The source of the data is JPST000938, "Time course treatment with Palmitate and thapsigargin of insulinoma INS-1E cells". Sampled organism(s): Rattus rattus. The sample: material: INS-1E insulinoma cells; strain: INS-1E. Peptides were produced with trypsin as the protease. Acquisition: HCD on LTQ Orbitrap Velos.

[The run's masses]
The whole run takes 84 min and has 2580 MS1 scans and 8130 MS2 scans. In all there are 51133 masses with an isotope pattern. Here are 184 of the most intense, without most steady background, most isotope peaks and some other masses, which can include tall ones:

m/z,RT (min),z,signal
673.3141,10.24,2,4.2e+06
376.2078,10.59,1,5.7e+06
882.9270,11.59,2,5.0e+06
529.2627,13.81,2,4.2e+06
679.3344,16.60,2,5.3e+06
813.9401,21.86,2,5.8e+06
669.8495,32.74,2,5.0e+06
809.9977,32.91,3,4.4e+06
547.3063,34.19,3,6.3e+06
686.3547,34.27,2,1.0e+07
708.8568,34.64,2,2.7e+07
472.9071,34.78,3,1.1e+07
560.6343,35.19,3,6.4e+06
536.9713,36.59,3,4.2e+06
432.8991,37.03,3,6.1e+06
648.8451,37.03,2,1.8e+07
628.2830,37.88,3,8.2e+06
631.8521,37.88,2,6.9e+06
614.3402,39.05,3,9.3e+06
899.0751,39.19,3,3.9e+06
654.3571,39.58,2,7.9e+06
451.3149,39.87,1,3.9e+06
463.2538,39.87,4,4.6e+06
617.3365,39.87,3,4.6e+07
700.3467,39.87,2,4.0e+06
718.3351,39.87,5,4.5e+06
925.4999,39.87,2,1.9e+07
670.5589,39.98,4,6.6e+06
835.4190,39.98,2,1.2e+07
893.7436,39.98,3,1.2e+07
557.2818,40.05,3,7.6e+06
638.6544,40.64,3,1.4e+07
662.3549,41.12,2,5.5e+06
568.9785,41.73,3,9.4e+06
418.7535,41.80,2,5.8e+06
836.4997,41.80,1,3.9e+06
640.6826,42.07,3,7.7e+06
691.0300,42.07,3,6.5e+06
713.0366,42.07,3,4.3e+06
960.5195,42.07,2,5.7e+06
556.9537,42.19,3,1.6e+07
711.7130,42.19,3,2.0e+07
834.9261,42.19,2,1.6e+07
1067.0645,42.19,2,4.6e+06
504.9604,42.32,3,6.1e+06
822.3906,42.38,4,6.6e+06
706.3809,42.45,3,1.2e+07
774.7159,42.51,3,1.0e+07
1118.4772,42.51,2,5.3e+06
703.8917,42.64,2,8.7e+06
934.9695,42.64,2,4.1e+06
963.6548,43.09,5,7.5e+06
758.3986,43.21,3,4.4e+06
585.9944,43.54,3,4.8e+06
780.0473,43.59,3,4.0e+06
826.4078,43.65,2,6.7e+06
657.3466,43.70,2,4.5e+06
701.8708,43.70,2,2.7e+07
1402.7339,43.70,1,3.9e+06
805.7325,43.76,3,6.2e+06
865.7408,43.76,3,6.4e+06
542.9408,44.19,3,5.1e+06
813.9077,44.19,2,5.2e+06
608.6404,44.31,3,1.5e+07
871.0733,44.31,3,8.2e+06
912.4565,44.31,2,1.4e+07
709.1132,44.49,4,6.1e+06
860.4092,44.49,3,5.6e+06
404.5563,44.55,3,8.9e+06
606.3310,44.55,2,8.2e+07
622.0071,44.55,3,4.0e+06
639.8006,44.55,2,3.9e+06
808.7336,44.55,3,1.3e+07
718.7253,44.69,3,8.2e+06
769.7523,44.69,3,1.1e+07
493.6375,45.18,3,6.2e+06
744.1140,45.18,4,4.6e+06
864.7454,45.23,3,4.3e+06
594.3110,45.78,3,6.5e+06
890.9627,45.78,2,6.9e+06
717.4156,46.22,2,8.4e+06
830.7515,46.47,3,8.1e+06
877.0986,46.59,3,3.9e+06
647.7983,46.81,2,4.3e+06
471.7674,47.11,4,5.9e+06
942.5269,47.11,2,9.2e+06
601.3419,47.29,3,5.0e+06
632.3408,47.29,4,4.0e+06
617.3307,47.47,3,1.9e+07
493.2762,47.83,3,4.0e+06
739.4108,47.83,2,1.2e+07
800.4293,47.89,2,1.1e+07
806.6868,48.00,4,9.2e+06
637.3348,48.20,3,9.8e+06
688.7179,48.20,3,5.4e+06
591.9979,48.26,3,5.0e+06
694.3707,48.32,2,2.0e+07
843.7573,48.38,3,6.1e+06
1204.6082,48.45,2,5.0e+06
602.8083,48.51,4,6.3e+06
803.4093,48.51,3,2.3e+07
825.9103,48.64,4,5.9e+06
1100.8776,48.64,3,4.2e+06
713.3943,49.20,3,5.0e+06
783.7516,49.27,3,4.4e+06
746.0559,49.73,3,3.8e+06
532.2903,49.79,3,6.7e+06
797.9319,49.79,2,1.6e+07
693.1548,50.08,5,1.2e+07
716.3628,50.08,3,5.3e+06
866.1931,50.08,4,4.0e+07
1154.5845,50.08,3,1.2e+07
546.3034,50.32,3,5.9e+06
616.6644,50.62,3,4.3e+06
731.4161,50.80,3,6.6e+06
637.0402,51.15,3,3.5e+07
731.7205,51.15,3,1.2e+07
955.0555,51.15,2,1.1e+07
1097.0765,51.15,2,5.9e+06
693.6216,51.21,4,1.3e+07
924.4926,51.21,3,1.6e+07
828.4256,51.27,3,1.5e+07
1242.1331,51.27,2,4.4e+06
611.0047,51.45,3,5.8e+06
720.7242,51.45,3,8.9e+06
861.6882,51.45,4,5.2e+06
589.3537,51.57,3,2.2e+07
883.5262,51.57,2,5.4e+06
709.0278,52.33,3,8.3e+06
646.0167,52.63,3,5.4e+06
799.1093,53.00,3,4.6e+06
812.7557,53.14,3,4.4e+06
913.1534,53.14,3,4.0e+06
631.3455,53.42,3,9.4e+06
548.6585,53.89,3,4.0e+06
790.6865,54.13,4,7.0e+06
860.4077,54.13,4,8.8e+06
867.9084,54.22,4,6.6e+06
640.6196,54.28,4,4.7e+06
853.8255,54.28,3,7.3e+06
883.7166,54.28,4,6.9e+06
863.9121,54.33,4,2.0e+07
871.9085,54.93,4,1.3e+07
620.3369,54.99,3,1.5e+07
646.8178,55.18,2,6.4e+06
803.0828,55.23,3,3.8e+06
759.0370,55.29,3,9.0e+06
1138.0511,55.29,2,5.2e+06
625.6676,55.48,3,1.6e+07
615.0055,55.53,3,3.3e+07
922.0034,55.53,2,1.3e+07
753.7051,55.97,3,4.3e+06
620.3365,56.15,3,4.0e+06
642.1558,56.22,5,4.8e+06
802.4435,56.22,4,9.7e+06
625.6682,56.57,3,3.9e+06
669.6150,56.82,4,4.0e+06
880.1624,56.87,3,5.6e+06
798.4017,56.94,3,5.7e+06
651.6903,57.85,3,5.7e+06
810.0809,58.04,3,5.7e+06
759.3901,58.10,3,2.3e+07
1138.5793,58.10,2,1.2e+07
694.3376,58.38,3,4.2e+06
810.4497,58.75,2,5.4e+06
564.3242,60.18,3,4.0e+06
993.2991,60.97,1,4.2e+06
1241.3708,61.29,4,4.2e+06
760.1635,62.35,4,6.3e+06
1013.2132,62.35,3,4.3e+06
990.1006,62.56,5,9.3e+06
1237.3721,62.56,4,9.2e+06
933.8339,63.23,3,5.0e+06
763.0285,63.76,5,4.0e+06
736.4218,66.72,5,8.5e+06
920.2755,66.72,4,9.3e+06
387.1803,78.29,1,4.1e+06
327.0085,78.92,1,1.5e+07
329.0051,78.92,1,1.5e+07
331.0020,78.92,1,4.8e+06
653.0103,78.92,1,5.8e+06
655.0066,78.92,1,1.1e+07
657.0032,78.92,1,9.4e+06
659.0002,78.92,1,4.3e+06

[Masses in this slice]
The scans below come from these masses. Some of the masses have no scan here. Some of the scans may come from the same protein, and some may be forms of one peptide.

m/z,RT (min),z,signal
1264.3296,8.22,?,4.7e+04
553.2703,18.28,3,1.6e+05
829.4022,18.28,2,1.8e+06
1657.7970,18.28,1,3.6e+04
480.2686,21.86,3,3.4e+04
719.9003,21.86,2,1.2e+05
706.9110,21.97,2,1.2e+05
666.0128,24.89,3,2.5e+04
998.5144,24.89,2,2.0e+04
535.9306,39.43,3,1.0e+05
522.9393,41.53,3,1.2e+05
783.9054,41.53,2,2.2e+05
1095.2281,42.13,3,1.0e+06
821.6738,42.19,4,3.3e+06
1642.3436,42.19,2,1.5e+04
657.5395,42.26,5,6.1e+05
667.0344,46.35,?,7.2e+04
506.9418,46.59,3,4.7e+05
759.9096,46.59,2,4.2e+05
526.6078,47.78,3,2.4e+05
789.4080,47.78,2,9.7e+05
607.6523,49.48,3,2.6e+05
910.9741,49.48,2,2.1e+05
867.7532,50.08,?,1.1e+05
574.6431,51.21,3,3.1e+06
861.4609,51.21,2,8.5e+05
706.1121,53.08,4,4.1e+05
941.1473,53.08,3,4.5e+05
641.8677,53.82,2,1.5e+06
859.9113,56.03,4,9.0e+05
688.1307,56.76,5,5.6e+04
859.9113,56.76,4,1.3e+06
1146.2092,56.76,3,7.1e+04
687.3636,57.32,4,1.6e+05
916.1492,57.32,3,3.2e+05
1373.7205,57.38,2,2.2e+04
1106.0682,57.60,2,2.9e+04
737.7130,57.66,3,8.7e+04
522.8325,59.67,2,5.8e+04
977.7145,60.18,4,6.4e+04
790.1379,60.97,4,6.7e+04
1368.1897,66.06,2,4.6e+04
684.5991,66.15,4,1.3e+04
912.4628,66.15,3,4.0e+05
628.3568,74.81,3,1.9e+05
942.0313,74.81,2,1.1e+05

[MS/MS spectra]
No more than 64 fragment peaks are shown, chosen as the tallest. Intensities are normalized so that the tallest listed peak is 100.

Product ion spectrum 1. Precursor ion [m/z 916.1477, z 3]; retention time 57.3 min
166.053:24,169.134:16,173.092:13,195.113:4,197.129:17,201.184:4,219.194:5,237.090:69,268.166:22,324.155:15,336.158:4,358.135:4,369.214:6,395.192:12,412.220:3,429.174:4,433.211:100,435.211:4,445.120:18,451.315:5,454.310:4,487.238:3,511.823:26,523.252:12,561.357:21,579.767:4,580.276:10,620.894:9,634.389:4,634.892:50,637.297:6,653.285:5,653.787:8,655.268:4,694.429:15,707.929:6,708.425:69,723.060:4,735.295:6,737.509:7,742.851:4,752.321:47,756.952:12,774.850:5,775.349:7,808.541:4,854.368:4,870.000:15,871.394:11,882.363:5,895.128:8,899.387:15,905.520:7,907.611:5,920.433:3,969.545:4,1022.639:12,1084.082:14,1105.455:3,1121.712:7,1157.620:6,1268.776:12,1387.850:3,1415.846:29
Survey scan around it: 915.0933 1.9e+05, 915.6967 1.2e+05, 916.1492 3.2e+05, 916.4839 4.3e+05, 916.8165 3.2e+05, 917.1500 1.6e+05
Likeliest peptide: [+304.2054]-K[+304.2054]AVDVFFPPEAQNDFPVAM[+15.9949]
Match confidence: 99%
Other possibilities: none close
Protein: Clathrin heavy chain 1 (Cltc, P11442, Rattus norvegicus)
Labelled peaks:
* 166.053 = y1
* 169.134 = int PV-CO
* 173.092 = y2-CH4SO
* 195.113 = int PP
* 197.129 = int PV
* 237.090 = y2
* 268.166 = int PVA
* 324.155 = int PPE
* 336.158 = y3
* 358.135 = int QND
* 369.214 = y4-CH4SO
* 395.192 = int PPEA
* 429.174 = int AQND
* 433.211 = y4
* 454.310 = b3++
* 511.823 = b4++
* 523.252 = int PPEAQ
* 561.357 = b5++
* 580.276 = y5
* 634.892 = b6++
* 637.297 = int PPEAQN
* 655.268 = int PEAQND
* 708.425 = b7++
* 737.509 = b1
* 756.952 = b8++
* 808.541 = b2
* 870.000 = b10++
* 905.520 = b11++
* 907.611 = b3
* 969.545 = b12++
* 1022.639 = b4
* 1084.082 = b14++
* 1121.712 = b5
* 1157.620 = b15++
* 1268.776 = b6
* 1387.850 = a7
* 1415.846 = b7

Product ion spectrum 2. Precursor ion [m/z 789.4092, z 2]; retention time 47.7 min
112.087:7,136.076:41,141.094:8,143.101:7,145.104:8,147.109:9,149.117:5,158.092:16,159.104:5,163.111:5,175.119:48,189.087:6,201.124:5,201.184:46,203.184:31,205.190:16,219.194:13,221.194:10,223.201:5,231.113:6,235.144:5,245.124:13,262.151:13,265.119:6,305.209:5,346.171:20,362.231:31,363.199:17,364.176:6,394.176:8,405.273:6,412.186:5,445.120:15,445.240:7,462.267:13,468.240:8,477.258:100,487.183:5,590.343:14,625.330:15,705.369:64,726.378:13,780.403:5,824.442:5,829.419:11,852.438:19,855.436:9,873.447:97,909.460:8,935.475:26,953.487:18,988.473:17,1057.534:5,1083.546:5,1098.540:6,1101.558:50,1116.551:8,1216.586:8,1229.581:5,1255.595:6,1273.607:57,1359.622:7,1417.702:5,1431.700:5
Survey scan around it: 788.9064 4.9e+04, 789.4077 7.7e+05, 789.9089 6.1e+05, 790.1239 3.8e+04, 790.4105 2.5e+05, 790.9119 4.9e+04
Likeliest peptide: [+304.2054]-GDLDFTYVTSR
Match confidence: 99%
Other possibilities: none close
Protein: Auxilin (Dnajc6, A0A8I6AMT9, Rattus norvegicus)
Labelled peaks:
* 112.087 = immonium R-NH3
* 136.076 = immonium Y
* 158.092 = y1-NH3
* 175.119 = y1
* 189.087 = int TS
* 201.124 = int VT
* 245.124 = y2-NH3
* 262.151 = y2
* 265.119 = int TY
* 305.209 = whole tag
* 346.171 = y3-NH3
* 362.231 = b1
* 363.199 = y3
* 394.176 = int FTY-H2O
* 412.186 = int FTY
* 445.240 = y4-NH3
* 462.267 = y4
* 477.258 = b2
* 590.343 = b3
* 625.330 = y5
* 705.369 = b4
* 726.378 = y6
* 780.403 = precursor-H2O++
* 824.442 = a5
* 852.438 = b5
* 855.436 = y7-H2O
* 873.447 = y7
* 935.475 = b6-H2O
* 953.487 = b6
* 988.473 = y8
* 1083.546 = y9-H2O
* 1098.540 = b7-H2O
* 1101.558 = y9
* 1116.551 = b7
* 1216.586 = y10

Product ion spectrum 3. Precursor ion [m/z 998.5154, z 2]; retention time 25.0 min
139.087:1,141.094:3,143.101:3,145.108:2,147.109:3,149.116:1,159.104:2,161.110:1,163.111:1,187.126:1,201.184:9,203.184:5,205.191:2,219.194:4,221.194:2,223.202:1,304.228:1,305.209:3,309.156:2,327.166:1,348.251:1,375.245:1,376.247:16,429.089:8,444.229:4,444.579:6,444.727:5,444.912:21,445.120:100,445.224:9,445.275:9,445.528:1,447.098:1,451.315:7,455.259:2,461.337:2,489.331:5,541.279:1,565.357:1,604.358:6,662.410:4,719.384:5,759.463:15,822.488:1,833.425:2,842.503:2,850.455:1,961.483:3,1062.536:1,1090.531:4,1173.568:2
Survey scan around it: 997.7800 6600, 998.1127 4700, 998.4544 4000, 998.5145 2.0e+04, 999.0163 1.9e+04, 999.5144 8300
Likeliest peptide: [+304.2054]-AIDDNQEM[+15.9949]PPNK[+304.2054]
Match confidence: 99%
Other possibilities: none close
Protein: THO complex subunit 2 (Thoc2, A0A0G2K8V3, Rattus norvegicus)
Labelled peaks:
* 305.209 = whole tag
* 309.156 = int PPN
* 348.251 = a1
* 376.247 = b1
* 451.315 = y1
* 461.337 = a2
* 489.331 = b2
* 565.357 = y2
* 604.358 = b3
* 662.410 = y3
* 719.384 = b4
* 759.463 = y4
* 833.425 = b5
* 842.503 = y5-CH4SO
* 961.483 = b6
* 1062.536 = a7
* 1090.531 = b7
* 1173.568 = b8-CH4SO

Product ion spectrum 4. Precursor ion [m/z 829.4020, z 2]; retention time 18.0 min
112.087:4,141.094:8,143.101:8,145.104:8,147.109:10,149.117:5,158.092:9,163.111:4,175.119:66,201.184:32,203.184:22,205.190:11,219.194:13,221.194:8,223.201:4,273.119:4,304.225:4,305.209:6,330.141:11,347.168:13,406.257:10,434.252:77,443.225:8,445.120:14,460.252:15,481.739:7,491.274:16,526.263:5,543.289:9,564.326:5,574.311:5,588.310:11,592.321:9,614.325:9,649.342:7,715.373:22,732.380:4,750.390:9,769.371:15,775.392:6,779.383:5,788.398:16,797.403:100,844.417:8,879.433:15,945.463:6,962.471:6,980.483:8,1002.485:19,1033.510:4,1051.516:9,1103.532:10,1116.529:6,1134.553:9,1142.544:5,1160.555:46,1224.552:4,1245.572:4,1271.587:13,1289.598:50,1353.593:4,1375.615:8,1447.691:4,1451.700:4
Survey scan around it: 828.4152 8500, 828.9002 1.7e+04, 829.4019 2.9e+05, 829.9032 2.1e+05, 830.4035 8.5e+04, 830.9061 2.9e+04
Likeliest peptide: [+304.2054]-EGTGTETAM[+15.9949]IGDR
Match confidence: 99%
Other possibilities: none close
Protein: Peptidyl-prolyl cis-trans isomerase FKBP4 (Fkbp4, Q9QVC8, Rattus norvegicus)
Labelled peaks:
* 112.087 = immonium R-NH3
* 158.092 = y1-NH3
* 175.119 = y1
* 273.119 = y2-NH3
* 305.209 = whole tag
* 330.141 = y3-NH3
* 347.168 = y3
* 406.257 = a1
* 434.252 = b1
* 443.225 = y4-NH3
* 460.252 = y4
* 491.274 = b2
* 543.289 = y5-CH4SO
* 564.326 = a3
* 574.311 = b3-H2O
* 592.321 = b3
* 614.325 = y6-CH4SO
* 649.342 = b4
* 715.373 = y7-CH4SO
* 732.380 = b5-H2O
* 750.390 = b5
* 797.403 = precursor-CH4SO++
* 844.417 = y8-CH4SO
* 879.433 = b6
* 945.463 = y9-CH4SO
* 962.471 = b7-H2O
* 980.483 = b7
* 1002.485 = y10-CH4SO
* 1033.510 = b8-H2O
* 1051.516 = b8
* 1103.532 = y11-CH4SO
* 1134.553 = b9-CH4SO
* 1160.555 = y12-CH4SO
* 1224.552 = y12

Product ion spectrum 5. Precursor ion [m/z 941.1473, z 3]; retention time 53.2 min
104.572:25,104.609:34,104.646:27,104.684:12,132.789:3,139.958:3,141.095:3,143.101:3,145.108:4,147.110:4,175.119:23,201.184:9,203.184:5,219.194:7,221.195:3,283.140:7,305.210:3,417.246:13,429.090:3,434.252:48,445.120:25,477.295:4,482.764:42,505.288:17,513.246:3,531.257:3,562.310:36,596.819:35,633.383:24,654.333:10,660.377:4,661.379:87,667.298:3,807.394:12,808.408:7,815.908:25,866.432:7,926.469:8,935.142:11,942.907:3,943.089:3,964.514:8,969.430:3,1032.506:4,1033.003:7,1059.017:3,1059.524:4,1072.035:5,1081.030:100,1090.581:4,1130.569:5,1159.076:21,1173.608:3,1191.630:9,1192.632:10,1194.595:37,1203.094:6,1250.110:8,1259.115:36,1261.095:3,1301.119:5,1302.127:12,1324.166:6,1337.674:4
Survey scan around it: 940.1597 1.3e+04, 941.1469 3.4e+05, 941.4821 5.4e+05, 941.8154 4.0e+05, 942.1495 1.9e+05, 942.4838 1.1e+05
Likeliest peptide: [+304.2054]-EAGVPGQFTPPEDLDRVYELER
Match confidence: 99%
Other possibilities: none close
Protein: 2-(3-amino-3-carboxypropyl)histidine synthase subunit 2 (Dph2, Q568Y2, Rattus norvegicus)
Labelled peaks:
* 175.119 = y1
* 283.140 = int PGQ
* 305.210 = whole tag
* 417.246 = y3
* 434.252 = b1
* 477.295 = a2
* 482.764 = y7++
* 505.288 = b2
* 531.257 = int PGQFT
* 562.310 = b3
* 596.819 = y9++
* 633.383 = a4
* 654.333 = y10++
* 661.379 = b4
* 667.298 = int PPEDLD
* 807.394 = y13-NH3++
* 815.908 = y13++
* 866.432 = y14++
* 935.142 = precursor-H2O+++
* 964.514 = y7
* 1032.506 = y17++
* 1033.003 = y17++ 13C
* 1072.035 = y18-H2O++
* 1081.030 = y18++
* 1090.581 = b8
* 1130.569 = y19++
* 1159.076 = y20++
* 1191.630 = b9
* 1192.632 = y9
* 1194.595 = y21++
* 1203.094 = b19++
* 1324.166 = b21++

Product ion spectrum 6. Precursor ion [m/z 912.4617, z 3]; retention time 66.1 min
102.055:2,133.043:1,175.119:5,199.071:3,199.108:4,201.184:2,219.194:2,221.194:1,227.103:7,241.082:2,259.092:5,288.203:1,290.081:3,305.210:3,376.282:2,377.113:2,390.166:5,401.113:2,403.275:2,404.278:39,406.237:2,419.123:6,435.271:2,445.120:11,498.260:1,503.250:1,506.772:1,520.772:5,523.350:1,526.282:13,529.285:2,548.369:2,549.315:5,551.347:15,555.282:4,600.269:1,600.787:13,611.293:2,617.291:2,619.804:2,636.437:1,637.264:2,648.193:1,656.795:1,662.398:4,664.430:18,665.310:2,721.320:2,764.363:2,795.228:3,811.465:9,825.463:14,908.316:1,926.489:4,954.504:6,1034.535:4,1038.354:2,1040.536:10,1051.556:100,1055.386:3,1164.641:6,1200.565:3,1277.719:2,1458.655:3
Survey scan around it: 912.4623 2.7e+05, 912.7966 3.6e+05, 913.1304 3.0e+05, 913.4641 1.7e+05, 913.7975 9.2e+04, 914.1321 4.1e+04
Likeliest peptide: [+304.2054]-VFIM[+15.9949]DNC[+57.0215]EELIPEYLNFIR
Match confidence: 99%
Other possibilities: none close
Protein: Heat shock protein HSP 90-alpha (Hsp90aa1, P82995, Rattus norvegicus)
Labelled peaks:
* 102.055 = immonium E
* 133.043 = immonium C(cam)
* 175.119 = y1
* 199.108 = int PE-CO
* 227.103 = int PE
* 241.082 = int EE-H2O
* 259.092 = int EE
* 288.203 = y2
* 290.081 = int C[+57.0215]E
* 305.210 = whole tag
* 376.282 = a1
* 377.113 = int M[+15.9949]DN
* 390.166 = int PEY
* 401.113 = int C[+57.0215]EE-H2O
* 404.278 = b1
* 419.123 = int C[+57.0215]EE
* 435.271 = y3
* 503.250 = int IPEY
* 523.350 = a2
* 526.282 = y8++
* 549.315 = y4
* 551.347 = b2
* 617.291 = int PEYLN
* 636.437 = a3
* 662.398 = y5
* 664.430 = b3
* 764.363 = int PEYLNF
* 811.465 = b4
* 825.463 = y6
* 926.489 = b5
* 954.504 = y7
* 1034.535 = y8-NH3
* 1040.536 = b6
* 1051.556 = y8
* 1164.641 = y9
* 1200.565 = b7
* 1277.719 = y10
* 1458.655 = b9

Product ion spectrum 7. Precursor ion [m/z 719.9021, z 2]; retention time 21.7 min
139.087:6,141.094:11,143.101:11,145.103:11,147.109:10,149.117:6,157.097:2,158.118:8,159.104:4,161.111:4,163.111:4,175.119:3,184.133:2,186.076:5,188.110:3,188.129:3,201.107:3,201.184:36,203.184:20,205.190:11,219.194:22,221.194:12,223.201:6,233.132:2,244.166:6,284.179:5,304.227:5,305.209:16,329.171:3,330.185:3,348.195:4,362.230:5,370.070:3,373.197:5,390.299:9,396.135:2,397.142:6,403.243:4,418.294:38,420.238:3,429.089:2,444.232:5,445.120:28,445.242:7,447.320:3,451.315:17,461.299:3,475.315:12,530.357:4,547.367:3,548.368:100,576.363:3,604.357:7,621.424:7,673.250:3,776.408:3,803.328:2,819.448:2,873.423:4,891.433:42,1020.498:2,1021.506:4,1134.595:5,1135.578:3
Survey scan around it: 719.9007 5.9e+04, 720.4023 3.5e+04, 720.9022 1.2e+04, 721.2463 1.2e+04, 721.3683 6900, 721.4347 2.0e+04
Likeliest peptide: [+304.2054]-IGEDGDPK[+304.2054]
Match confidence: 99%
Other possibilities: none close
Protein: RWD domain-containing protein 4 (Rwdd4, Q569B7, Rattus norvegicus)
Labelled peaks:
* 305.209 = whole tag
* 390.299 = a1
* 418.294 = b1
* 447.320 = a2
* 451.315 = y1
* 475.315 = b2
* 530.357 = y2-H2O
* 548.368 = y2
* 576.363 = a3
* 604.357 = b3
* 776.408 = b5
* 873.423 = b6-H2O
* 891.433 = b6
* 1021.506 = y7

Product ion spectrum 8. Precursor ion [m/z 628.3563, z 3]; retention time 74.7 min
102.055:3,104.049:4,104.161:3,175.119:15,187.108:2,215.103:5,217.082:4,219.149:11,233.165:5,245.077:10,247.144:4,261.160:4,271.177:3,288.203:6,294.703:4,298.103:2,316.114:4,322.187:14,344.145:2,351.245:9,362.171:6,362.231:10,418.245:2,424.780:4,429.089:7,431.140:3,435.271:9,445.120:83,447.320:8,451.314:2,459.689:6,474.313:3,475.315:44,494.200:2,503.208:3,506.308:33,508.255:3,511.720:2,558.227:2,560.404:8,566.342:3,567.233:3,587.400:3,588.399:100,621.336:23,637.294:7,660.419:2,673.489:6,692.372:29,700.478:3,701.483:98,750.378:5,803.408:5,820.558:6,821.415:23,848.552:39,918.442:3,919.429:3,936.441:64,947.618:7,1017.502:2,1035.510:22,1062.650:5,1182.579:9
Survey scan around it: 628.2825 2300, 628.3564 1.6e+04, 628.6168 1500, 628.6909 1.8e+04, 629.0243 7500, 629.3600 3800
Likeliest peptide: [+304.2054]-GLLLFVDEADAFLR
Match confidence: 99%
Other possibilities: none close
Protein: ATPase family AAA domain-containing protein 3A (Atad3a, Q3KRE0, Rattus norvegicus)
Labelled peaks:
* 102.055 = immonium E
* 175.119 = y1
* 187.108 = int VD-CO
* 215.103 = int VD
* 217.082 = int DE-CO
* 219.149 = int FV-CO
* 233.165 = int LF-CO
* 245.077 = int DE
* 247.144 = int FV
* 261.160 = int LF
* 271.177 = y2-NH3
* 288.203 = y2
* 298.103 = int DEA-H2O
* 316.114 = int DEA
* 344.145 = int VDE
* 362.171 = int FVD
* 362.231 = b1
* 418.245 = y3-NH3
* 431.140 = int DEAD
* 435.271 = y3
* 447.320 = a2
* 475.315 = b2
* 506.308 = y4
* 560.404 = a3
* 588.399 = b3
* 621.336 = y5
* 673.489 = a4
* 692.372 = y6
* 701.483 = b4
* 803.408 = y7-H2O
* 820.558 = a5
* 821.415 = y7
* 848.552 = b5
* 936.441 = y8
* 947.618 = b6
* 1017.502 = y9-H2O
* 1035.510 = y9
* 1062.650 = b7
* 1182.579 = y10

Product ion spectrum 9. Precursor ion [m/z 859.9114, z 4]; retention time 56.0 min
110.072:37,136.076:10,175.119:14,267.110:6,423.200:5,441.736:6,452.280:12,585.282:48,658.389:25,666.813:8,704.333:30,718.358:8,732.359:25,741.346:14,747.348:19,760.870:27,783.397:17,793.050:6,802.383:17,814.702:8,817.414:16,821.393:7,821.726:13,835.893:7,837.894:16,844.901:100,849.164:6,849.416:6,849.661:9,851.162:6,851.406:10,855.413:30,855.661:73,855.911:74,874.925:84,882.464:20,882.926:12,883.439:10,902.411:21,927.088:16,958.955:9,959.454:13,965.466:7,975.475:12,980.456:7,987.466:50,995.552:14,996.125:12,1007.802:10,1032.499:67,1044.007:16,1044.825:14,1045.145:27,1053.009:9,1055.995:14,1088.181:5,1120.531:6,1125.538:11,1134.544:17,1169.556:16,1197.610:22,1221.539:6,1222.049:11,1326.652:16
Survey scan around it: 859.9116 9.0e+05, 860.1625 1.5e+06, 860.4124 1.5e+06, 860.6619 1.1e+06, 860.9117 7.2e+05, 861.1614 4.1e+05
Likeliest peptide: [+304.2054]-FW[+15.9949]EVISDEHGIDPTGTYHGDSDLQLER
Match confidence: 75%
Other possibilities: none close
Protein: Tubulin beta-4B chain (Tubb4b, Q6P9T8, Rattus norvegicus), if the peptide is right
Labelled peaks:
* 110.072 = immonium H
* 136.076 = immonium Y
* 175.119 = y1
* 267.110 = int EH
* 423.200 = int HGID
* 452.280 = b1
* 585.282 = y10++
* 658.389 = y5
* 666.813 = y11++
* 704.333 = y19+++
* 732.359 = b9++
* 747.348 = y20+++
* 760.870 = b10++
* 783.397 = b3
* 802.383 = b18+++
* 814.702 = y22+++
* 817.414 = b11++
* 821.393 = b19+++
* 821.726 = b19+++ 13C
* 835.893 = y15-H2O++
* 844.901 = y15++
* 855.413 = precursor-H2O++++
* 855.661 = precursor-NH3++++
* 855.911 = precursor-NH3++++ 13C
* 874.925 = b12++
* 882.464 = b4
* 902.411 = y16++
* 927.088 = b22+++
* 958.955 = y17++
* 959.454 = y17++ 13C
* 975.475 = y8
* 987.466 = y18++
* 995.552 = b5
* 1032.499 = y9
* 1044.007 = b16-H2O++
* 1053.009 = b16++
* 1055.995 = y19++
* 1088.181 = b26+++
* 1125.538 = b17-H2O++
* 1134.544 = b17++
* 1169.556 = y10
* 1197.610 = b7
* 1221.539 = y22++
* 1222.049 = y22++ 13C
* 1326.652 = b8

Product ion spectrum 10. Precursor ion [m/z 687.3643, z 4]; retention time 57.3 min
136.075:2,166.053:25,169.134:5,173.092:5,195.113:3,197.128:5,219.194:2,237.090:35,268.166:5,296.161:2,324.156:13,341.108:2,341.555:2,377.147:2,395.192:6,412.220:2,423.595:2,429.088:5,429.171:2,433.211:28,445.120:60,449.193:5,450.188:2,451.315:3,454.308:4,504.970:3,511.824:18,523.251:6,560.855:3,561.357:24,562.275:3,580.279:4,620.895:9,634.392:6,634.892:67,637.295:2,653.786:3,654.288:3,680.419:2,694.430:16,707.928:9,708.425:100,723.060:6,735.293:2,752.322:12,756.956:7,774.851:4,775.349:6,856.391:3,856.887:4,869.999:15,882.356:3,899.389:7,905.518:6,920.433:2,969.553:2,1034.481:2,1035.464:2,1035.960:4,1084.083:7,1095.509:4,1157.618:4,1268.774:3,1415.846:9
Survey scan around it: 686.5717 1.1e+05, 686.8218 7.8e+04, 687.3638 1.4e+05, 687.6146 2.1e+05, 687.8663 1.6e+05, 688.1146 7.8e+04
Same neutral mass as scan 1, in a different charge state and at about the same time. Recurring here: scan 1's b11++, b12++, b14++, b15++, y1, y2, y4 and y5.
Likeliest peptide: [+304.2054]-K[+304.2054]AVDVFFPPEAQNDFPVAM[+15.9949]
Match confidence: 99%
Other possibilities: none close
Protein: Clathrin heavy chain 1 (Cltc, P11442, Rattus norvegicus)
Labelled peaks:
* 166.053 = y1
* 169.134 = int PV-CO
* 173.092 = y2-CH4SO
* 195.113 = int PP
* 197.128 = int PV
* 237.090 = y2
* 268.166 = int PVA
* 324.156 = int PPE
* 377.147 = int NDF
* 395.192 = int PPEA
* 429.171 = int AQND
* 433.211 = y4
* 454.308 = b3++
* 511.824 = b4++
* 523.251 = int PPEAQ
* 561.357 = b5++
* 580.279 = y5
* 634.892 = b6++
* 637.295 = int PPEAQN
* 708.425 = b7++
* 756.956 = b8++
* 869.999 = b10++
* 905.518 = b11++
* 969.553 = b12++
* 1084.083 = b14++
* 1157.618 = b15++
* 1268.774 = b6
* 1415.846 = b7

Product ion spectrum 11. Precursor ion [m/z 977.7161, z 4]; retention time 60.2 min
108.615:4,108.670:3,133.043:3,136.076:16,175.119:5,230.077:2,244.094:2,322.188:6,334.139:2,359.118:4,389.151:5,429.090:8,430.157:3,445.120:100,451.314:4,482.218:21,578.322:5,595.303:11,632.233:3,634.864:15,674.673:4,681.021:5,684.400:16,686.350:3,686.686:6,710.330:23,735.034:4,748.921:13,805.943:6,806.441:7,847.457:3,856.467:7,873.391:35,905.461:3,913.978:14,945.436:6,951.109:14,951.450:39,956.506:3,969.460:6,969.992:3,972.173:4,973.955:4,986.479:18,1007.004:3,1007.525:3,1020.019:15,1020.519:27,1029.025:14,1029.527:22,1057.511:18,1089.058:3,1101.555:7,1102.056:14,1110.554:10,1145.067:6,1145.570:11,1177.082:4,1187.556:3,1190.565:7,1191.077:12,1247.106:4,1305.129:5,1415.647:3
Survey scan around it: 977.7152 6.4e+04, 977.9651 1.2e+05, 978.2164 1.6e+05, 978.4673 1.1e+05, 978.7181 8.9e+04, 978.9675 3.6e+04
Likeliest peptide: [+304.2054]-NATLSVHQLVENTDETYC[+57.0215]IDNEALYDIC[+57.0215]FR
Match confidence: 99%
Other possibilities: none close
Protein: Tubulin beta-4B chain (Tubb4b, Q6P9T8, Rattus norvegicus) (or a close relative)
Labelled peaks:
* 133.043 = immonium C(cam)
* 136.076 = immonium Y
* 175.119 = y1
* 230.077 = int DN
* 244.094 = int EN
* 322.188 = y2
* 359.118 = int DNE
* 389.151 = int C[+57.0215]ID
* 430.157 = int DNEA
* 482.218 = y3
* 578.322 = b8++
* 595.303 = y4
* 634.864 = b9++
* 684.400 = b10++
* 710.330 = y5
* 748.921 = b11++
* 805.943 = b12++
* 806.441 = b12++ 13C
* 847.457 = b13-H2O++
* 856.467 = b13++
* 873.391 = y6
* 905.461 = b14-NH3++
* 913.978 = b14++
* 969.460 = y7-NH3
* 969.992 = b15-NH3++
* 986.479 = y7
* 1020.019 = b16-H2O++
* 1020.519 = b16-NH3++
* 1029.025 = b16++
* 1029.527 = b16++ 13C
* 1057.511 = y8
* 1101.555 = b17-H2O++
* 1102.056 = b17-NH3++
* 1110.554 = b17++
* 1190.565 = b18++
* 1191.077 = b18++ 13C
* 1247.106 = b19++

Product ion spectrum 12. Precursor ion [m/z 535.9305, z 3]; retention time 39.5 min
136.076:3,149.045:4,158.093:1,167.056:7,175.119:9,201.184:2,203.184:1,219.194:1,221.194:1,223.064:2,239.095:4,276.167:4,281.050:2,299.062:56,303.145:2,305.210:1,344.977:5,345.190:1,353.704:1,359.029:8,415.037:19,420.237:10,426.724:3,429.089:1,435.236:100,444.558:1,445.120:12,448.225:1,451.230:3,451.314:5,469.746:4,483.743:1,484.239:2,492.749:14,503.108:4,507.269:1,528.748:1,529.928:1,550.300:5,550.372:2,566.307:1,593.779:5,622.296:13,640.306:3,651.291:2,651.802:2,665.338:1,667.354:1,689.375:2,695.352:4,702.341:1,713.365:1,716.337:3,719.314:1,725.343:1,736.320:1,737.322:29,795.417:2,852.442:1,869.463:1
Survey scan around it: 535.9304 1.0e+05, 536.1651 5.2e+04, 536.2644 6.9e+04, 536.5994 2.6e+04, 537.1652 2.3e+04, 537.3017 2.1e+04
Likeliest peptide: [+304.2054]-DSDN[+0.9840]YRVFER
Match confidence: 99%
Other possibilities: none close
Protein: Endoplasmic reticulum resident protein 44 (Erp44, A6KJF6, Rattus norvegicus)
Labelled peaks:
* 136.076 = immonium Y
* 158.093 = y1-NH3
* 175.119 = y1
* 305.210 = whole tag
* 345.190 = y5-NH3++
* 353.704 = y5++
* 420.237 = b1
* 426.724 = y6-NH3++
* 435.236 = y6++
* 451.230 = y3
* 483.743 = y7-H2O++
* 484.239 = y7-NH3++
* 492.749 = y7++
* 507.269 = b2
* 528.748 = b6++
* 529.928 = precursor-H2O+++
* 550.300 = y4
* 566.307 = int YRVF
* 593.779 = y9++
* 622.296 = b3
* 689.375 = y5-NH3
* 716.337 = b9++
* 719.314 = b4-H2O
* 737.322 = b4
* 852.442 = y6-NH3
* 869.463 = y6

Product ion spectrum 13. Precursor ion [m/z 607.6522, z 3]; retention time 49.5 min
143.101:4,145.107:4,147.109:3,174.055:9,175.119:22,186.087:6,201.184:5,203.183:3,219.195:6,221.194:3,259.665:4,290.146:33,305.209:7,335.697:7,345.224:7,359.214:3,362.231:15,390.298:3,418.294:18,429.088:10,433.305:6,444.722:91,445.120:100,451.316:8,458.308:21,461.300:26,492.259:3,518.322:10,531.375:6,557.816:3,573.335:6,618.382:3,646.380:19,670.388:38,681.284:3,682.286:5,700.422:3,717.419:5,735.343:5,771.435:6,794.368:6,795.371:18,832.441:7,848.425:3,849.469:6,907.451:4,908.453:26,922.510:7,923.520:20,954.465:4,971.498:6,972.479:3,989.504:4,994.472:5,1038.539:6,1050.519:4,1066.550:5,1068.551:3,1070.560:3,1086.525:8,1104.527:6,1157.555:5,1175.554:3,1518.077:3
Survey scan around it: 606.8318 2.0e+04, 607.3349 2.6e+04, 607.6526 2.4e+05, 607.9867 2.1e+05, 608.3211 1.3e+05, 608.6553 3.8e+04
Likeliest peptide: [+304.2054]-GVGQADW[+31.9898]TPDLGLR
Match confidence: 90%
Other possibilities: none close
Protein: Tankyrase 1 binding protein 1 (Tnks1bp1, D3ZF26, Rattus norvegicus)
Labelled peaks:
* 175.119 = y1
* 305.209 = whole tag
* 335.697 = y6++
* 345.224 = y3
* 362.231 = b1
* 433.305 = a2
* 458.308 = y4
* 461.300 = b2
* 518.322 = b3
* 573.335 = y5
* 618.382 = a4
* 646.380 = b4
* 670.388 = y6
* 717.419 = b5
* 771.435 = y7
* 832.441 = b6
* 971.498 = y8-H2O
* 972.479 = y8-NH3
* 989.504 = y8
* 1050.519 = b7
* 1086.525 = y9-H2O
* 1104.527 = y9
* 1157.555 = y10-H2O

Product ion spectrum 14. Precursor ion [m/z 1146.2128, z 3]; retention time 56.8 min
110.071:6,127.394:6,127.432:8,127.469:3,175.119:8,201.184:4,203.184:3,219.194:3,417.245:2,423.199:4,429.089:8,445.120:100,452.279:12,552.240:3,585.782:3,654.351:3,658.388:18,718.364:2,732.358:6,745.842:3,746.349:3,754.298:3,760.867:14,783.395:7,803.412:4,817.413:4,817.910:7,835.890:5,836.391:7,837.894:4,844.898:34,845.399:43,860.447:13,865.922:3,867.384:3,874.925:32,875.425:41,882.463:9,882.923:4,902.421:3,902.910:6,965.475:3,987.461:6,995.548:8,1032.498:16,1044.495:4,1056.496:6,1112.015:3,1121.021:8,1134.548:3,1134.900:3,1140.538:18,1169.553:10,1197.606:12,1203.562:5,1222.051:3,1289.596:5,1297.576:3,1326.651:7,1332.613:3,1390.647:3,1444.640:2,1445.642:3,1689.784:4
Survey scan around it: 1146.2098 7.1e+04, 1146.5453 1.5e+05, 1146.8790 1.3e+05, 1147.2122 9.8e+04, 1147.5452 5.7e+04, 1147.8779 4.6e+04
Likeliest peptide: [+304.2054]-FW[+15.9949]EVISDEHGIDPTGTYHGDSDLQLER
Match confidence: 90%
Other possibilities: none close
Protein: Tubulin beta-4B chain (Tubb4b, Q6P9T8, Rattus norvegicus)
Labelled peaks:
* 110.071 = immonium H
* 175.119 = y1
* 417.245 = y3
* 423.199 = int HGID
* 452.279 = b1
* 654.351 = b2
* 658.388 = y5
* 732.358 = b9++
* 745.842 = y13++
* 746.349 = y13++ 13C
* 760.867 = b10++
* 783.395 = b3
* 817.413 = b11++
* 817.910 = b11++ 13C
* 835.890 = y15-H2O++
* 836.391 = y15-NH3++
* 844.898 = y15++
* 845.399 = y15++ 13C
* 860.447 = y7
* 865.922 = b12-H2O++
* 874.925 = b12++
* 875.425 = b12++ 13C
* 882.463 = b4
* 902.421 = y16++
* 902.910 = y16++ 13C
* 987.461 = y18++
* 995.548 = b5
* 1032.498 = y9
* 1112.015 = y20-NH3++
* 1134.548 = b17++
* 1140.538 = precursor-NH3+++
* 1169.553 = y10
* 1197.606 = b7
* 1326.651 = b8
* 1332.613 = y11

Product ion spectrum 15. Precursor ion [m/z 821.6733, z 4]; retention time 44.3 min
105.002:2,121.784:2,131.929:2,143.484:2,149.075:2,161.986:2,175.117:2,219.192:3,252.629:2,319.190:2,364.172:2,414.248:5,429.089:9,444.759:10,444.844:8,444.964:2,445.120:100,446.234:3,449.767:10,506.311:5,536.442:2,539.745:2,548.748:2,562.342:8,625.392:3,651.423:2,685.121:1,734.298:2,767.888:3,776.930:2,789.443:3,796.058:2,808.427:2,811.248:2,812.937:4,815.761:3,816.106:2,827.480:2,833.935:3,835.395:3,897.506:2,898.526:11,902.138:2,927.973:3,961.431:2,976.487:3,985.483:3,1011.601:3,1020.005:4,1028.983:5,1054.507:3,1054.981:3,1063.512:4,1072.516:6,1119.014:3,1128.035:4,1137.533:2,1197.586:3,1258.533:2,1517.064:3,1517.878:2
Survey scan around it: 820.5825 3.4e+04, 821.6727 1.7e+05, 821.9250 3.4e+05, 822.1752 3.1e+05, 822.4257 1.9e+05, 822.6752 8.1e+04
Likeliest peptide: [+304.2054]-GSLPPAALESSDSTNTTIEDEDAK[+304.2054]AR
Match confidence: 90%
Other possibilities: none close
Protein: calcium/calmodulin-dependent protein kinase (Camk2b, A0A8I5ZX82, Rattus norvegicus)
Labelled peaks:
* 175.117 = y1
* 562.342 = b3
* 767.888 = y11-H2O++
* 776.930 = y11++
* 796.058 = y19+++
* 827.480 = b6
* 833.935 = y12++
* 898.526 = b7
* 927.973 = y14++
* 976.487 = y15-H2O++
* 985.483 = y15++
* 1011.601 = b8
* 1020.005 = y16-H2O++
* 1028.983 = y16++
* 1063.512 = y17-H2O++
* 1072.516 = y17++
* 1128.035 = y18-H2O++

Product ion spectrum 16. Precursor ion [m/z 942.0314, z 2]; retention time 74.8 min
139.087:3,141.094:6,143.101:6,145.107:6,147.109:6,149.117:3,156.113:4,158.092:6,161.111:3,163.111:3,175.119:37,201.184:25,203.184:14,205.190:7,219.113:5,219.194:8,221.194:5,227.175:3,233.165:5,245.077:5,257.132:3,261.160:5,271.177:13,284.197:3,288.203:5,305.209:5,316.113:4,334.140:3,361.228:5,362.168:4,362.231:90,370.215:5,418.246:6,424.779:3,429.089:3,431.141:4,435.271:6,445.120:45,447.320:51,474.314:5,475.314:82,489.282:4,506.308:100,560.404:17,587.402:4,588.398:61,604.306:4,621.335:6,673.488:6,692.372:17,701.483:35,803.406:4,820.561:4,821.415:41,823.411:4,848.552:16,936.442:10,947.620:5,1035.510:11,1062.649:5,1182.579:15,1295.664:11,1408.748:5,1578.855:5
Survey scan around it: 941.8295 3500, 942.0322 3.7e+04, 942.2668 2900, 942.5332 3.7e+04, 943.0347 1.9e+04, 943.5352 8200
Same neutral mass as scan 8, at another charge and at about the same time. Shared peaks include that scan's y3, y4, y5, y6, y7, y8, y9 and y10.
Likeliest peptide: [+304.2054]-GLLLFVDEADAFLR
Match confidence: 99%
Other possibilities: none close
Protein: ATPase family AAA domain-containing protein 3A (Atad3a, Q3KRE0, Rattus norvegicus)
Labelled peaks:
* 158.092 = y1-NH3
* 175.119 = y1
* 219.113 = int AF
* 227.175 = int LL
* 233.165 = int LF-CO
* 245.077 = int DE
* 261.160 = int LF
* 271.177 = y2-NH3
* 288.203 = y2
* 305.209 = whole tag
* 316.113 = int DEA
* 334.140 = int DAF
* 362.168 = int FVD
* 362.231 = b1
* 418.246 = y3-NH3
* 431.141 = int DEAD
* 435.271 = y3
* 447.320 = a2
* 475.314 = b2
* 489.282 = y4-NH3
* 506.308 = y4
* 560.404 = a3
* 588.398 = b3
* 604.306 = y5-NH3
* 621.335 = y5
* 673.488 = a4
* 692.372 = y6
* 701.483 = b4
* 803.406 = y7-H2O
* 820.561 = a5
* 821.415 = y7
* 848.552 = b5
* 936.442 = y8
* 947.620 = b6
* 1035.510 = y9
* 1062.649 = b7
* 1182.579 = y10
* 1295.664 = y11
* 1408.748 = y12

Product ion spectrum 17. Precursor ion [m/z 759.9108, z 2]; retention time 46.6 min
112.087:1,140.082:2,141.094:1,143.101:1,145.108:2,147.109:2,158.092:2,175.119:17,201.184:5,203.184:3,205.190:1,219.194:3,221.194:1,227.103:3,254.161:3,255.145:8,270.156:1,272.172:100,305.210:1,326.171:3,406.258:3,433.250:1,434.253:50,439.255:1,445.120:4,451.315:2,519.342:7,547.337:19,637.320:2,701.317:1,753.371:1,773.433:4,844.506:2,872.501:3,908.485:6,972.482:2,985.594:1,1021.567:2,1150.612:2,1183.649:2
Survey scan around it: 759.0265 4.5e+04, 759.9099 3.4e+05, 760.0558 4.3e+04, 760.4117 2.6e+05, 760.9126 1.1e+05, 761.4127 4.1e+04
Likeliest peptide: [+304.2054]-EIPEVLM[+15.9949]DPR
Match confidence: 99%
Other possibilities: none close
Protein: Serine/threonine-protein kinase PLK1 (Plk1, Q62673, Rattus norvegicus)
Labelled peaks:
* 112.087 = immonium R-NH3
* 158.092 = y1-NH3
* 175.119 = y1
* 227.103 = int PE
* 254.161 = y2-H2O
* 255.145 = y2-NH3
* 272.172 = y2
* 305.210 = whole tag
* 326.171 = int PEV
* 406.258 = a1
* 434.253 = b1
* 439.255 = int IPEV
* 519.342 = a2
* 547.337 = b2
* 701.317 = int PEVLM[+15.9949]D
* 773.433 = b4
* 844.506 = a5
* 872.501 = b5
* 908.485 = y8-CH4SO
* 972.482 = y8
* 985.594 = b6
* 1021.567 = y9-CH4SO
* 1183.649 = b8-CH4SO

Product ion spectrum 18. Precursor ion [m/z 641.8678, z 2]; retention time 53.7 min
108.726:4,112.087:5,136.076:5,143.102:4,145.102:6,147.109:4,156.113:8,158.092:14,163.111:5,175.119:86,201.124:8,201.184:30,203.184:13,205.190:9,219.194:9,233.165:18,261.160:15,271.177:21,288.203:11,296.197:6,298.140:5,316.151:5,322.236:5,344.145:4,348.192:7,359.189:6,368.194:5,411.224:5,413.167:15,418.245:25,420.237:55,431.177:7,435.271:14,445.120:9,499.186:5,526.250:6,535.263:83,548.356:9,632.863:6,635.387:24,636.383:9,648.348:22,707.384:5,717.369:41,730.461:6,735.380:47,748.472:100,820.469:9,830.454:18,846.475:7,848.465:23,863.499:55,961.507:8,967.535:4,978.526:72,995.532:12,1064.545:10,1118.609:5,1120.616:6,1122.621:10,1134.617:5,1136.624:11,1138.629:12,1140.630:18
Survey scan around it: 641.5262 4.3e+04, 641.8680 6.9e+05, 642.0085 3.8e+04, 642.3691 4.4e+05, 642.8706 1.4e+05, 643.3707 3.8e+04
Likeliest peptide: [+304.2054]-DDISIFLR
Match confidence: 99%
Other possibilities: none close
Protein: Ataxin-10 (Atxn10, Q9ER24, Rattus norvegicus)
Labelled peaks:
* 112.087 = immonium R-NH3
* 158.092 = y1-NH3
* 175.119 = y1
* 201.124 = int IS
* 233.165 = int IF-CO
* 261.160 = int IF
* 271.177 = y2-NH3
* 288.203 = y2
* 298.140 = int DIS-H2O
* 316.151 = int DIS
* 348.192 = int SIF
* 418.245 = y3-NH3
* 420.237 = b1
* 435.271 = y3
* 535.263 = b2
* 548.356 = y4
* 632.863 = precursor-H2O++
* 635.387 = y5
* 636.383 = y5 13C
* 648.348 = b3
* 707.384 = a4
* 717.369 = b4-H2O
* 730.461 = y6-H2O
* 735.380 = b4
* 748.472 = y6
* 820.469 = a5
* 830.454 = b5-H2O
* 846.475 = y7-NH3
* 848.465 = b5
* 863.499 = y7
* 967.535 = a6
* 995.532 = b6

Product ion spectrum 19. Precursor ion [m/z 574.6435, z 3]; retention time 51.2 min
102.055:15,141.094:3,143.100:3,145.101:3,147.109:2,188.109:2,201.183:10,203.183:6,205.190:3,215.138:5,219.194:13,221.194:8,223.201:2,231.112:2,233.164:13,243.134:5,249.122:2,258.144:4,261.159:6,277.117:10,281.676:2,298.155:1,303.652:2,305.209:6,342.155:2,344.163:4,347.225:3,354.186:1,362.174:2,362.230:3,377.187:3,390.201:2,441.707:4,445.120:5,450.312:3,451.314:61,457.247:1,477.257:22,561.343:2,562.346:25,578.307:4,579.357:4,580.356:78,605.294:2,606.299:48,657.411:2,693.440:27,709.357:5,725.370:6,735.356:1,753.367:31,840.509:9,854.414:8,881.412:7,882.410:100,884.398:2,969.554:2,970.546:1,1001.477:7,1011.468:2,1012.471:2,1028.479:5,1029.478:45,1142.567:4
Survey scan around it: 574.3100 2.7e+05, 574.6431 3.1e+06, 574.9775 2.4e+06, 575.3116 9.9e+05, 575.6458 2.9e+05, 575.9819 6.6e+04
Likeliest peptide: [+304.2054]-GDEFEFLEK[+304.2054]
Match confidence: 99%
Other possibilities: none close
Protein: E3 ubiquitin/ISG15 ligase TRIM25 (Trim25, Q6P7B3, Rattus norvegicus)
Labelled peaks:
* 102.055 = immonium E
* 215.138 = int LE-CO
* 233.164 = int FL-CO
* 243.134 = int LE
* 249.122 = int EF-CO
* 261.159 = int FL
* 277.117 = int EF
* 281.676 = y2-H2O++
* 305.209 = whole tag
* 347.225 = y3++
* 362.230 = b1
* 390.201 = int EFL
* 451.314 = y1
* 477.257 = b2
* 562.346 = y2-H2O
* 578.307 = a3
* 580.356 = y2
* 606.299 = b3
* 693.440 = y3
* 725.370 = a4
* 735.356 = b4-H2O
* 753.367 = b4
* 840.509 = y4
* 854.414 = a5
* 882.410 = b5
* 969.554 = y5
* 970.546 = y5 13C
* 1001.477 = a6
* 1011.468 = b6-H2O
* 1012.471 = b6-H2O 13C
* 1029.478 = b6
* 1142.567 = b7

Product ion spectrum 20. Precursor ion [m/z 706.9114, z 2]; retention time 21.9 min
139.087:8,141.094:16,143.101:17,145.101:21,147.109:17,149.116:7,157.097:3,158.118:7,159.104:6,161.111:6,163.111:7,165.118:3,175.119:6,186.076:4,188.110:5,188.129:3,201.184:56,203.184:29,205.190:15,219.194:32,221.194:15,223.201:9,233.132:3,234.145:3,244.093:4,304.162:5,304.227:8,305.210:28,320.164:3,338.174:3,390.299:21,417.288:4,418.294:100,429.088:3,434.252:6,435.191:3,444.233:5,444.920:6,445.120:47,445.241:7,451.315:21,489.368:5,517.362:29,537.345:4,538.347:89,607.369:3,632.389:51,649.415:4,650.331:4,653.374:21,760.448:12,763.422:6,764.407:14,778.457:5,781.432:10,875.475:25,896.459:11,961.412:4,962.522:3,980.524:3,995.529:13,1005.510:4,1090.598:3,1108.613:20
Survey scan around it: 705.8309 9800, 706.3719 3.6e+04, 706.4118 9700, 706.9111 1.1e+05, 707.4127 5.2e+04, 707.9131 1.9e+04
Likeliest peptide: [+304.2054]-VLDQDSK[+304.2054]
Match confidence: 55%
Other possibilities: [+304.2054]-LVDQDSK[+304.2054] (confidence 45%)
These differ by one swap of neighbours.
Protein: Zinc finger protein 748, pseudogene 1 (Zfp748-ps1, A0ABK0LFR7, Rattus norvegicus), if the peptide is right
Labelled peaks (top candidate):
* 305.210 = whole tag
* 451.315 = y1
* 489.368 = a2
* 517.362 = b2
* 538.347 = y2
* 632.389 = b3
* 653.374 = y3
* 760.448 = b4
* 763.422 = y4-H2O
* 764.407 = y4-NH3
* 781.432 = y4
* 875.475 = b5
* 896.459 = y5

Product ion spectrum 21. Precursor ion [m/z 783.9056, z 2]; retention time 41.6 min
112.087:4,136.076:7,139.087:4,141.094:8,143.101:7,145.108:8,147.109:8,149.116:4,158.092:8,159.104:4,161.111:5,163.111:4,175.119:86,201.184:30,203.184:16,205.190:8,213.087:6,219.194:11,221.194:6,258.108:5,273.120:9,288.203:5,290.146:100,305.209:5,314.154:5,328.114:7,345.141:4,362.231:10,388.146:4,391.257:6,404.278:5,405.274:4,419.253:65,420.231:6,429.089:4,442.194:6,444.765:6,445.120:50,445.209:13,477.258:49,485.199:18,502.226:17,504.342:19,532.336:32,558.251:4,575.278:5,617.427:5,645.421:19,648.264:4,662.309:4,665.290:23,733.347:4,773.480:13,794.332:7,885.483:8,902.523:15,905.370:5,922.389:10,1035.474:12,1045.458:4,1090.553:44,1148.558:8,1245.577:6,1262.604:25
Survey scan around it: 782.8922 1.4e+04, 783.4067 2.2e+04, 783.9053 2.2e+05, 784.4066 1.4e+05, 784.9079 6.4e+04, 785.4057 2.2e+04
Likeliest peptide: [+304.2054]-GDPFLASPTSDR
Match confidence: 99%
Other possibilities: none close
Protein: Voltage-gated inwardly rectifying potassium channel KCNH2 (Kcnh2, O08962, Rattus norvegicus)
Labelled peaks:
* 112.087 = immonium R-NH3
* 158.092 = y1-NH3
* 175.119 = y1
* 273.120 = y2-NH3
* 290.146 = y2
* 305.209 = whole tag
* 362.231 = b1
* 477.258 = b2
* 558.251 = y5-NH3
* 575.278 = y5
* 662.309 = y6
* 733.347 = y7
* 1090.553 = y10

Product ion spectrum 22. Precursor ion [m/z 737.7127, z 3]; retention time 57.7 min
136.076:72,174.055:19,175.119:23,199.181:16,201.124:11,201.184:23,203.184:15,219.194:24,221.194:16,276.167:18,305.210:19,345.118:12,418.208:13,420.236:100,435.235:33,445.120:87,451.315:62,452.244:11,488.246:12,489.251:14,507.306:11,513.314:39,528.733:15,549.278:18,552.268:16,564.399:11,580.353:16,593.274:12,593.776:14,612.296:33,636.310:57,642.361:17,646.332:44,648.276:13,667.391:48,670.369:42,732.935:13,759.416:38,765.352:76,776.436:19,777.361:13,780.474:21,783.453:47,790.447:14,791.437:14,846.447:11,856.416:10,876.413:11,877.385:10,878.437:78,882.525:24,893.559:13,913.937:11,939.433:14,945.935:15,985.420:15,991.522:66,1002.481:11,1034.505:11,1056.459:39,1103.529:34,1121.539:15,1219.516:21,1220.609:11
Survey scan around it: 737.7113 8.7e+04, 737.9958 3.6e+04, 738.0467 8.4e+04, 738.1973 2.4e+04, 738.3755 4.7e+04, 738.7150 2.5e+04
Likeliest peptide: [+304.2054]-DPELW[+31.9898]GSVLLESNPYR
Match confidence: 90%
Other possibilities: none close
Protein: Clathrin heavy chain 1 (Cltc, P11442, Rattus norvegicus)
Labelled peaks:
* 136.076 = immonium Y
* 175.119 = y1
* 305.210 = whole tag
* 418.208 = y3-NH3
* 420.236 = b1
* 435.235 = y3
* 549.278 = y4
* 636.310 = y5
* 646.332 = b3
* 759.416 = b4
* 765.352 = y6
* 878.437 = y7
* 991.522 = y8
* 1034.505 = b6
* 1103.529 = b7-H2O
* 1121.539 = b7
* 1220.609 = b8

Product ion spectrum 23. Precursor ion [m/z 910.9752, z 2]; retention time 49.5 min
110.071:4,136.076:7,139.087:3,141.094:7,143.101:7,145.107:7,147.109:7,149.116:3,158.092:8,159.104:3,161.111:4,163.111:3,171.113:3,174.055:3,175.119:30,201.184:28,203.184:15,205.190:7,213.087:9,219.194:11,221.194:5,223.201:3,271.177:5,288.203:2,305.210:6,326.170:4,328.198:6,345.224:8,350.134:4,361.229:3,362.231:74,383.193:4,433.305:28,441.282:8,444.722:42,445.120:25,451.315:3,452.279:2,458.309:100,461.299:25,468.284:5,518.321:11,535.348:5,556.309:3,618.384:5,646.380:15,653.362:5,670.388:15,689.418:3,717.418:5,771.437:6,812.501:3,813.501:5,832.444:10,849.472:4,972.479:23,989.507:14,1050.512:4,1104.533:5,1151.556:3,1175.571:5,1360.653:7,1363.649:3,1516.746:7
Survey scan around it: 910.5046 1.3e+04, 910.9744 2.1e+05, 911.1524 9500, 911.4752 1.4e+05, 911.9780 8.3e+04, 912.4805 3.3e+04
The same neutral mass as scan 13, in a different charge state and at about the same time. Shared peaks include that scan's b7, y1, y3, y4, y6, y7, y8 and y9.
Likeliest peptide: [+304.2054]-GVGQADW[+31.9898]TPDLGLR
Match confidence: 90%
Other possibilities: none close
Protein: Tankyrase 1 binding protein 1 (Tnks1bp1, D3ZF26, Rattus norvegicus)
Labelled peaks:
* 158.092 = y1-NH3
* 171.113 = int LG
* 175.119 = y1
* 213.087 = int PD
* 271.177 = y2-NH3
* 288.203 = y2
* 305.210 = whole tag
* 326.170 = int PDL
* 328.198 = y3-NH3
* 345.224 = y3
* 362.231 = b1
* 383.193 = int PDLG
* 433.305 = a2
* 441.282 = y4-NH3
* 458.309 = y4
* 461.299 = b2
* 518.321 = b3
* 556.309 = y5-NH3
* 618.384 = a4
* 646.380 = b4
* 653.362 = y6-NH3
* 670.388 = y6
* 689.418 = a5
* 717.418 = b5
* 771.437 = y7
* 832.444 = b6
* 972.479 = y8-NH3
* 989.507 = y8
* 1050.512 = b7
* 1104.533 = y9
* 1151.556 = b8
* 1175.571 = y10
* 1360.653 = y12
* 1363.649 = b10
* 1516.746 = b12-NH3

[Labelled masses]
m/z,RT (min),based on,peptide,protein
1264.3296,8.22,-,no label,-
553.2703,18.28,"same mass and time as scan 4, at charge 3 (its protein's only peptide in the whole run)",[+304.2054]-EGTGTETAM[+15.9949]IGDR,Fkbp4 (rests on one peptide)
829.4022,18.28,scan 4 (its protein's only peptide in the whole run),[+304.2054]-EGTGTETAM[+15.9949]IGDR,Fkbp4 (rests on one peptide)
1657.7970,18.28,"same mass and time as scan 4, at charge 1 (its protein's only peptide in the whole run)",[+304.2054]-EGTGTETAM[+15.9949]IGDR,Fkbp4 (rests on one peptide)
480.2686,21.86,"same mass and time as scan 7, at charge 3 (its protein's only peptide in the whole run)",[+304.2054]-IGEDGDPK[+304.2054],Rwdd4 (rests on one peptide)
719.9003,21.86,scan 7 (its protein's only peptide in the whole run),[+304.2054]-IGEDGDPK[+304.2054],Rwdd4 (rests on one peptide)
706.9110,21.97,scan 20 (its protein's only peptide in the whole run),[+304.2054]-VLDQDSK[+304.2054] (uncertain),"Zfp748-ps1, if the peptide is right (rests on one peptide)"
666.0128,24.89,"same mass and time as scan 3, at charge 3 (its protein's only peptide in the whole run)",[+304.2054]-AIDDNQEM[+15.9949]PPNK[+304.2054],Thoc2 (rests on one peptide)
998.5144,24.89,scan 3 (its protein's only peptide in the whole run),[+304.2054]-AIDDNQEM[+15.9949]PPNK[+304.2054],Thoc2 (rests on one peptide)
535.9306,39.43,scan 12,[+304.2054]-DSDN[+0.9840]YRVFER,Erp44
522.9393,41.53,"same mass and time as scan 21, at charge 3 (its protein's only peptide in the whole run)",[+304.2054]-GDPFLASPTSDR,Kcnh2 (rests on one peptide)
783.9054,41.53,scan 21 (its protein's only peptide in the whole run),[+304.2054]-GDPFLASPTSDR,Kcnh2 (rests on one peptide)
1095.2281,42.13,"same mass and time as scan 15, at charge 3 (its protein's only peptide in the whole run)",[+304.2054]-GSLPPAALESSDSTNTTIEDEDAK[+304.2054]AR,Camk2b (rests on one peptide)
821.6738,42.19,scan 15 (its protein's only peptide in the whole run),[+304.2054]-GSLPPAALESSDSTNTTIEDEDAK[+304.2054]AR,Camk2b (rests on one peptide)
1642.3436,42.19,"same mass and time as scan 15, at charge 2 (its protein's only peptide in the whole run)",[+304.2054]-GSLPPAALESSDSTNTTIEDEDAK[+304.2054]AR,Camk2b (rests on one peptide)
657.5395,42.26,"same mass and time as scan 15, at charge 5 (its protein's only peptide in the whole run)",[+304.2054]-GSLPPAALESSDSTNTTIEDEDAK[+304.2054]AR,Camk2b (rests on one peptide)
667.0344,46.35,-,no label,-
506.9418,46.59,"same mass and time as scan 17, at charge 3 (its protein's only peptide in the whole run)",[+304.2054]-EIPEVLM[+15.9949]DPR,Plk1 (rests on one peptide)
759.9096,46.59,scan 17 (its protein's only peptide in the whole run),[+304.2054]-EIPEVLM[+15.9949]DPR,Plk1 (rests on one peptide)
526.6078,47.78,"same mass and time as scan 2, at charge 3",[+304.2054]-GDLDFTYVTSR,Dnajc6
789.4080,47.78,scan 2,[+304.2054]-GDLDFTYVTSR,Dnajc6
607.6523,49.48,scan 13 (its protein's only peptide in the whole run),[+304.2054]-GVGQADW[+31.9898]TPDLGLR,Tnks1bp1 (rests on one peptide)
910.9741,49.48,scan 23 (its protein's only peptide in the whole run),[+304.2054]-GVGQADW[+31.9898]TPDLGLR,Tnks1bp1 (rests on one peptide)
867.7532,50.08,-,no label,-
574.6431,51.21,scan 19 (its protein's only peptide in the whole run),[+304.2054]-GDEFEFLEK[+304.2054],Trim25 (rests on one peptide)
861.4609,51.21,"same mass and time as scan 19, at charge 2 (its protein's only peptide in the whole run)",[+304.2054]-GDEFEFLEK[+304.2054],Trim25 (rests on one peptide)
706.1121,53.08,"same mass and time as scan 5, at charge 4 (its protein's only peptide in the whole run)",[+304.2054]-EAGVPGQFTPPEDLDRVYELER,Dph2 (rests on one peptide)
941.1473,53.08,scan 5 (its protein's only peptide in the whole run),[+304.2054]-EAGVPGQFTPPEDLDRVYELER,Dph2 (rests on one peptide)
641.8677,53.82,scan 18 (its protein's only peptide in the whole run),[+304.2054]-DDISIFLR,Atxn10 (rests on one peptide)
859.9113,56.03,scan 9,[+304.2054]-FW[+15.9949]EVISDEHGIDPTGTYHGDSDLQLER (uncertain),"Tubb4b, if the peptide is right"
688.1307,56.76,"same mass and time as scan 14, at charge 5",[+304.2054]-FW[+15.9949]EVISDEHGIDPTGTYHGDSDLQLER,Tubb4b
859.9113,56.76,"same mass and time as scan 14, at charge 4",[+304.2054]-FW[+15.9949]EVISDEHGIDPTGTYHGDSDLQLER,Tubb4b
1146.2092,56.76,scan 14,[+304.2054]-FW[+15.9949]EVISDEHGIDPTGTYHGDSDLQLER,Tubb4b
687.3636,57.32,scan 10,[+304.2054]-K[+304.2054]AVDVFFPPEAQNDFPVAM[+15.9949],Cltc
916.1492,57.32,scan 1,[+304.2054]-K[+304.2054]AVDVFFPPEAQNDFPVAM[+15.9949],Cltc
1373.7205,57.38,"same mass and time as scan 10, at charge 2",[+304.2054]-K[+304.2054]AVDVFFPPEAQNDFPVAM[+15.9949],Cltc
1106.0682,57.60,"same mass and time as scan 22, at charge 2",[+304.2054]-DPELW[+31.9898]GSVLLESNPYR,Cltc
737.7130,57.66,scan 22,[+304.2054]-DPELW[+31.9898]GSVLLESNPYR,Cltc
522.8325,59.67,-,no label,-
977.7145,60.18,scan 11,[+304.2054]-NATLSVHQLVENTDETYC[+57.0215]IDNEALYDIC[+57.0215]FR,Tubb4b (or a close relative)
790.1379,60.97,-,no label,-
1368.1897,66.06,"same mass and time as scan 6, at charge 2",[+304.2054]-VFIM[+15.9949]DNC[+57.0215]EELIPEYLNFIR,Hsp90aa1
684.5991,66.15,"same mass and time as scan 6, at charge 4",[+304.2054]-VFIM[+15.9949]DNC[+57.0215]EELIPEYLNFIR,Hsp90aa1
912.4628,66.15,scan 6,[+304.2054]-VFIM[+15.9949]DNC[+57.0215]EELIPEYLNFIR,Hsp90aa1
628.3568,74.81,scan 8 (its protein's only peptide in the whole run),[+304.2054]-GLLLFVDEADAFLR,Atad3a (rests on one peptide)
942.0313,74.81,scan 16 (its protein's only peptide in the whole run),[+304.2054]-GLLLFVDEADAFLR,Atad3a (rests on one peptide)

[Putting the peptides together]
- Scans 1, 10 and 22: 2 peptides of Clathrin heavy chain 1 (Cltc, P11442, Rattus norvegicus). These scans cover residues 246-264 and 952-967 of its 1675 residues.
- Scans 11 and 14: 2 peptides of Tubulin beta-4B chain (Tubb4b, Q6P9T8, Rattus norvegicus). These scans cover residues 20-46 and 184-213 of its 445 residues. 1 of the peptides could also come from a close relative. Scan 9 may belong here too.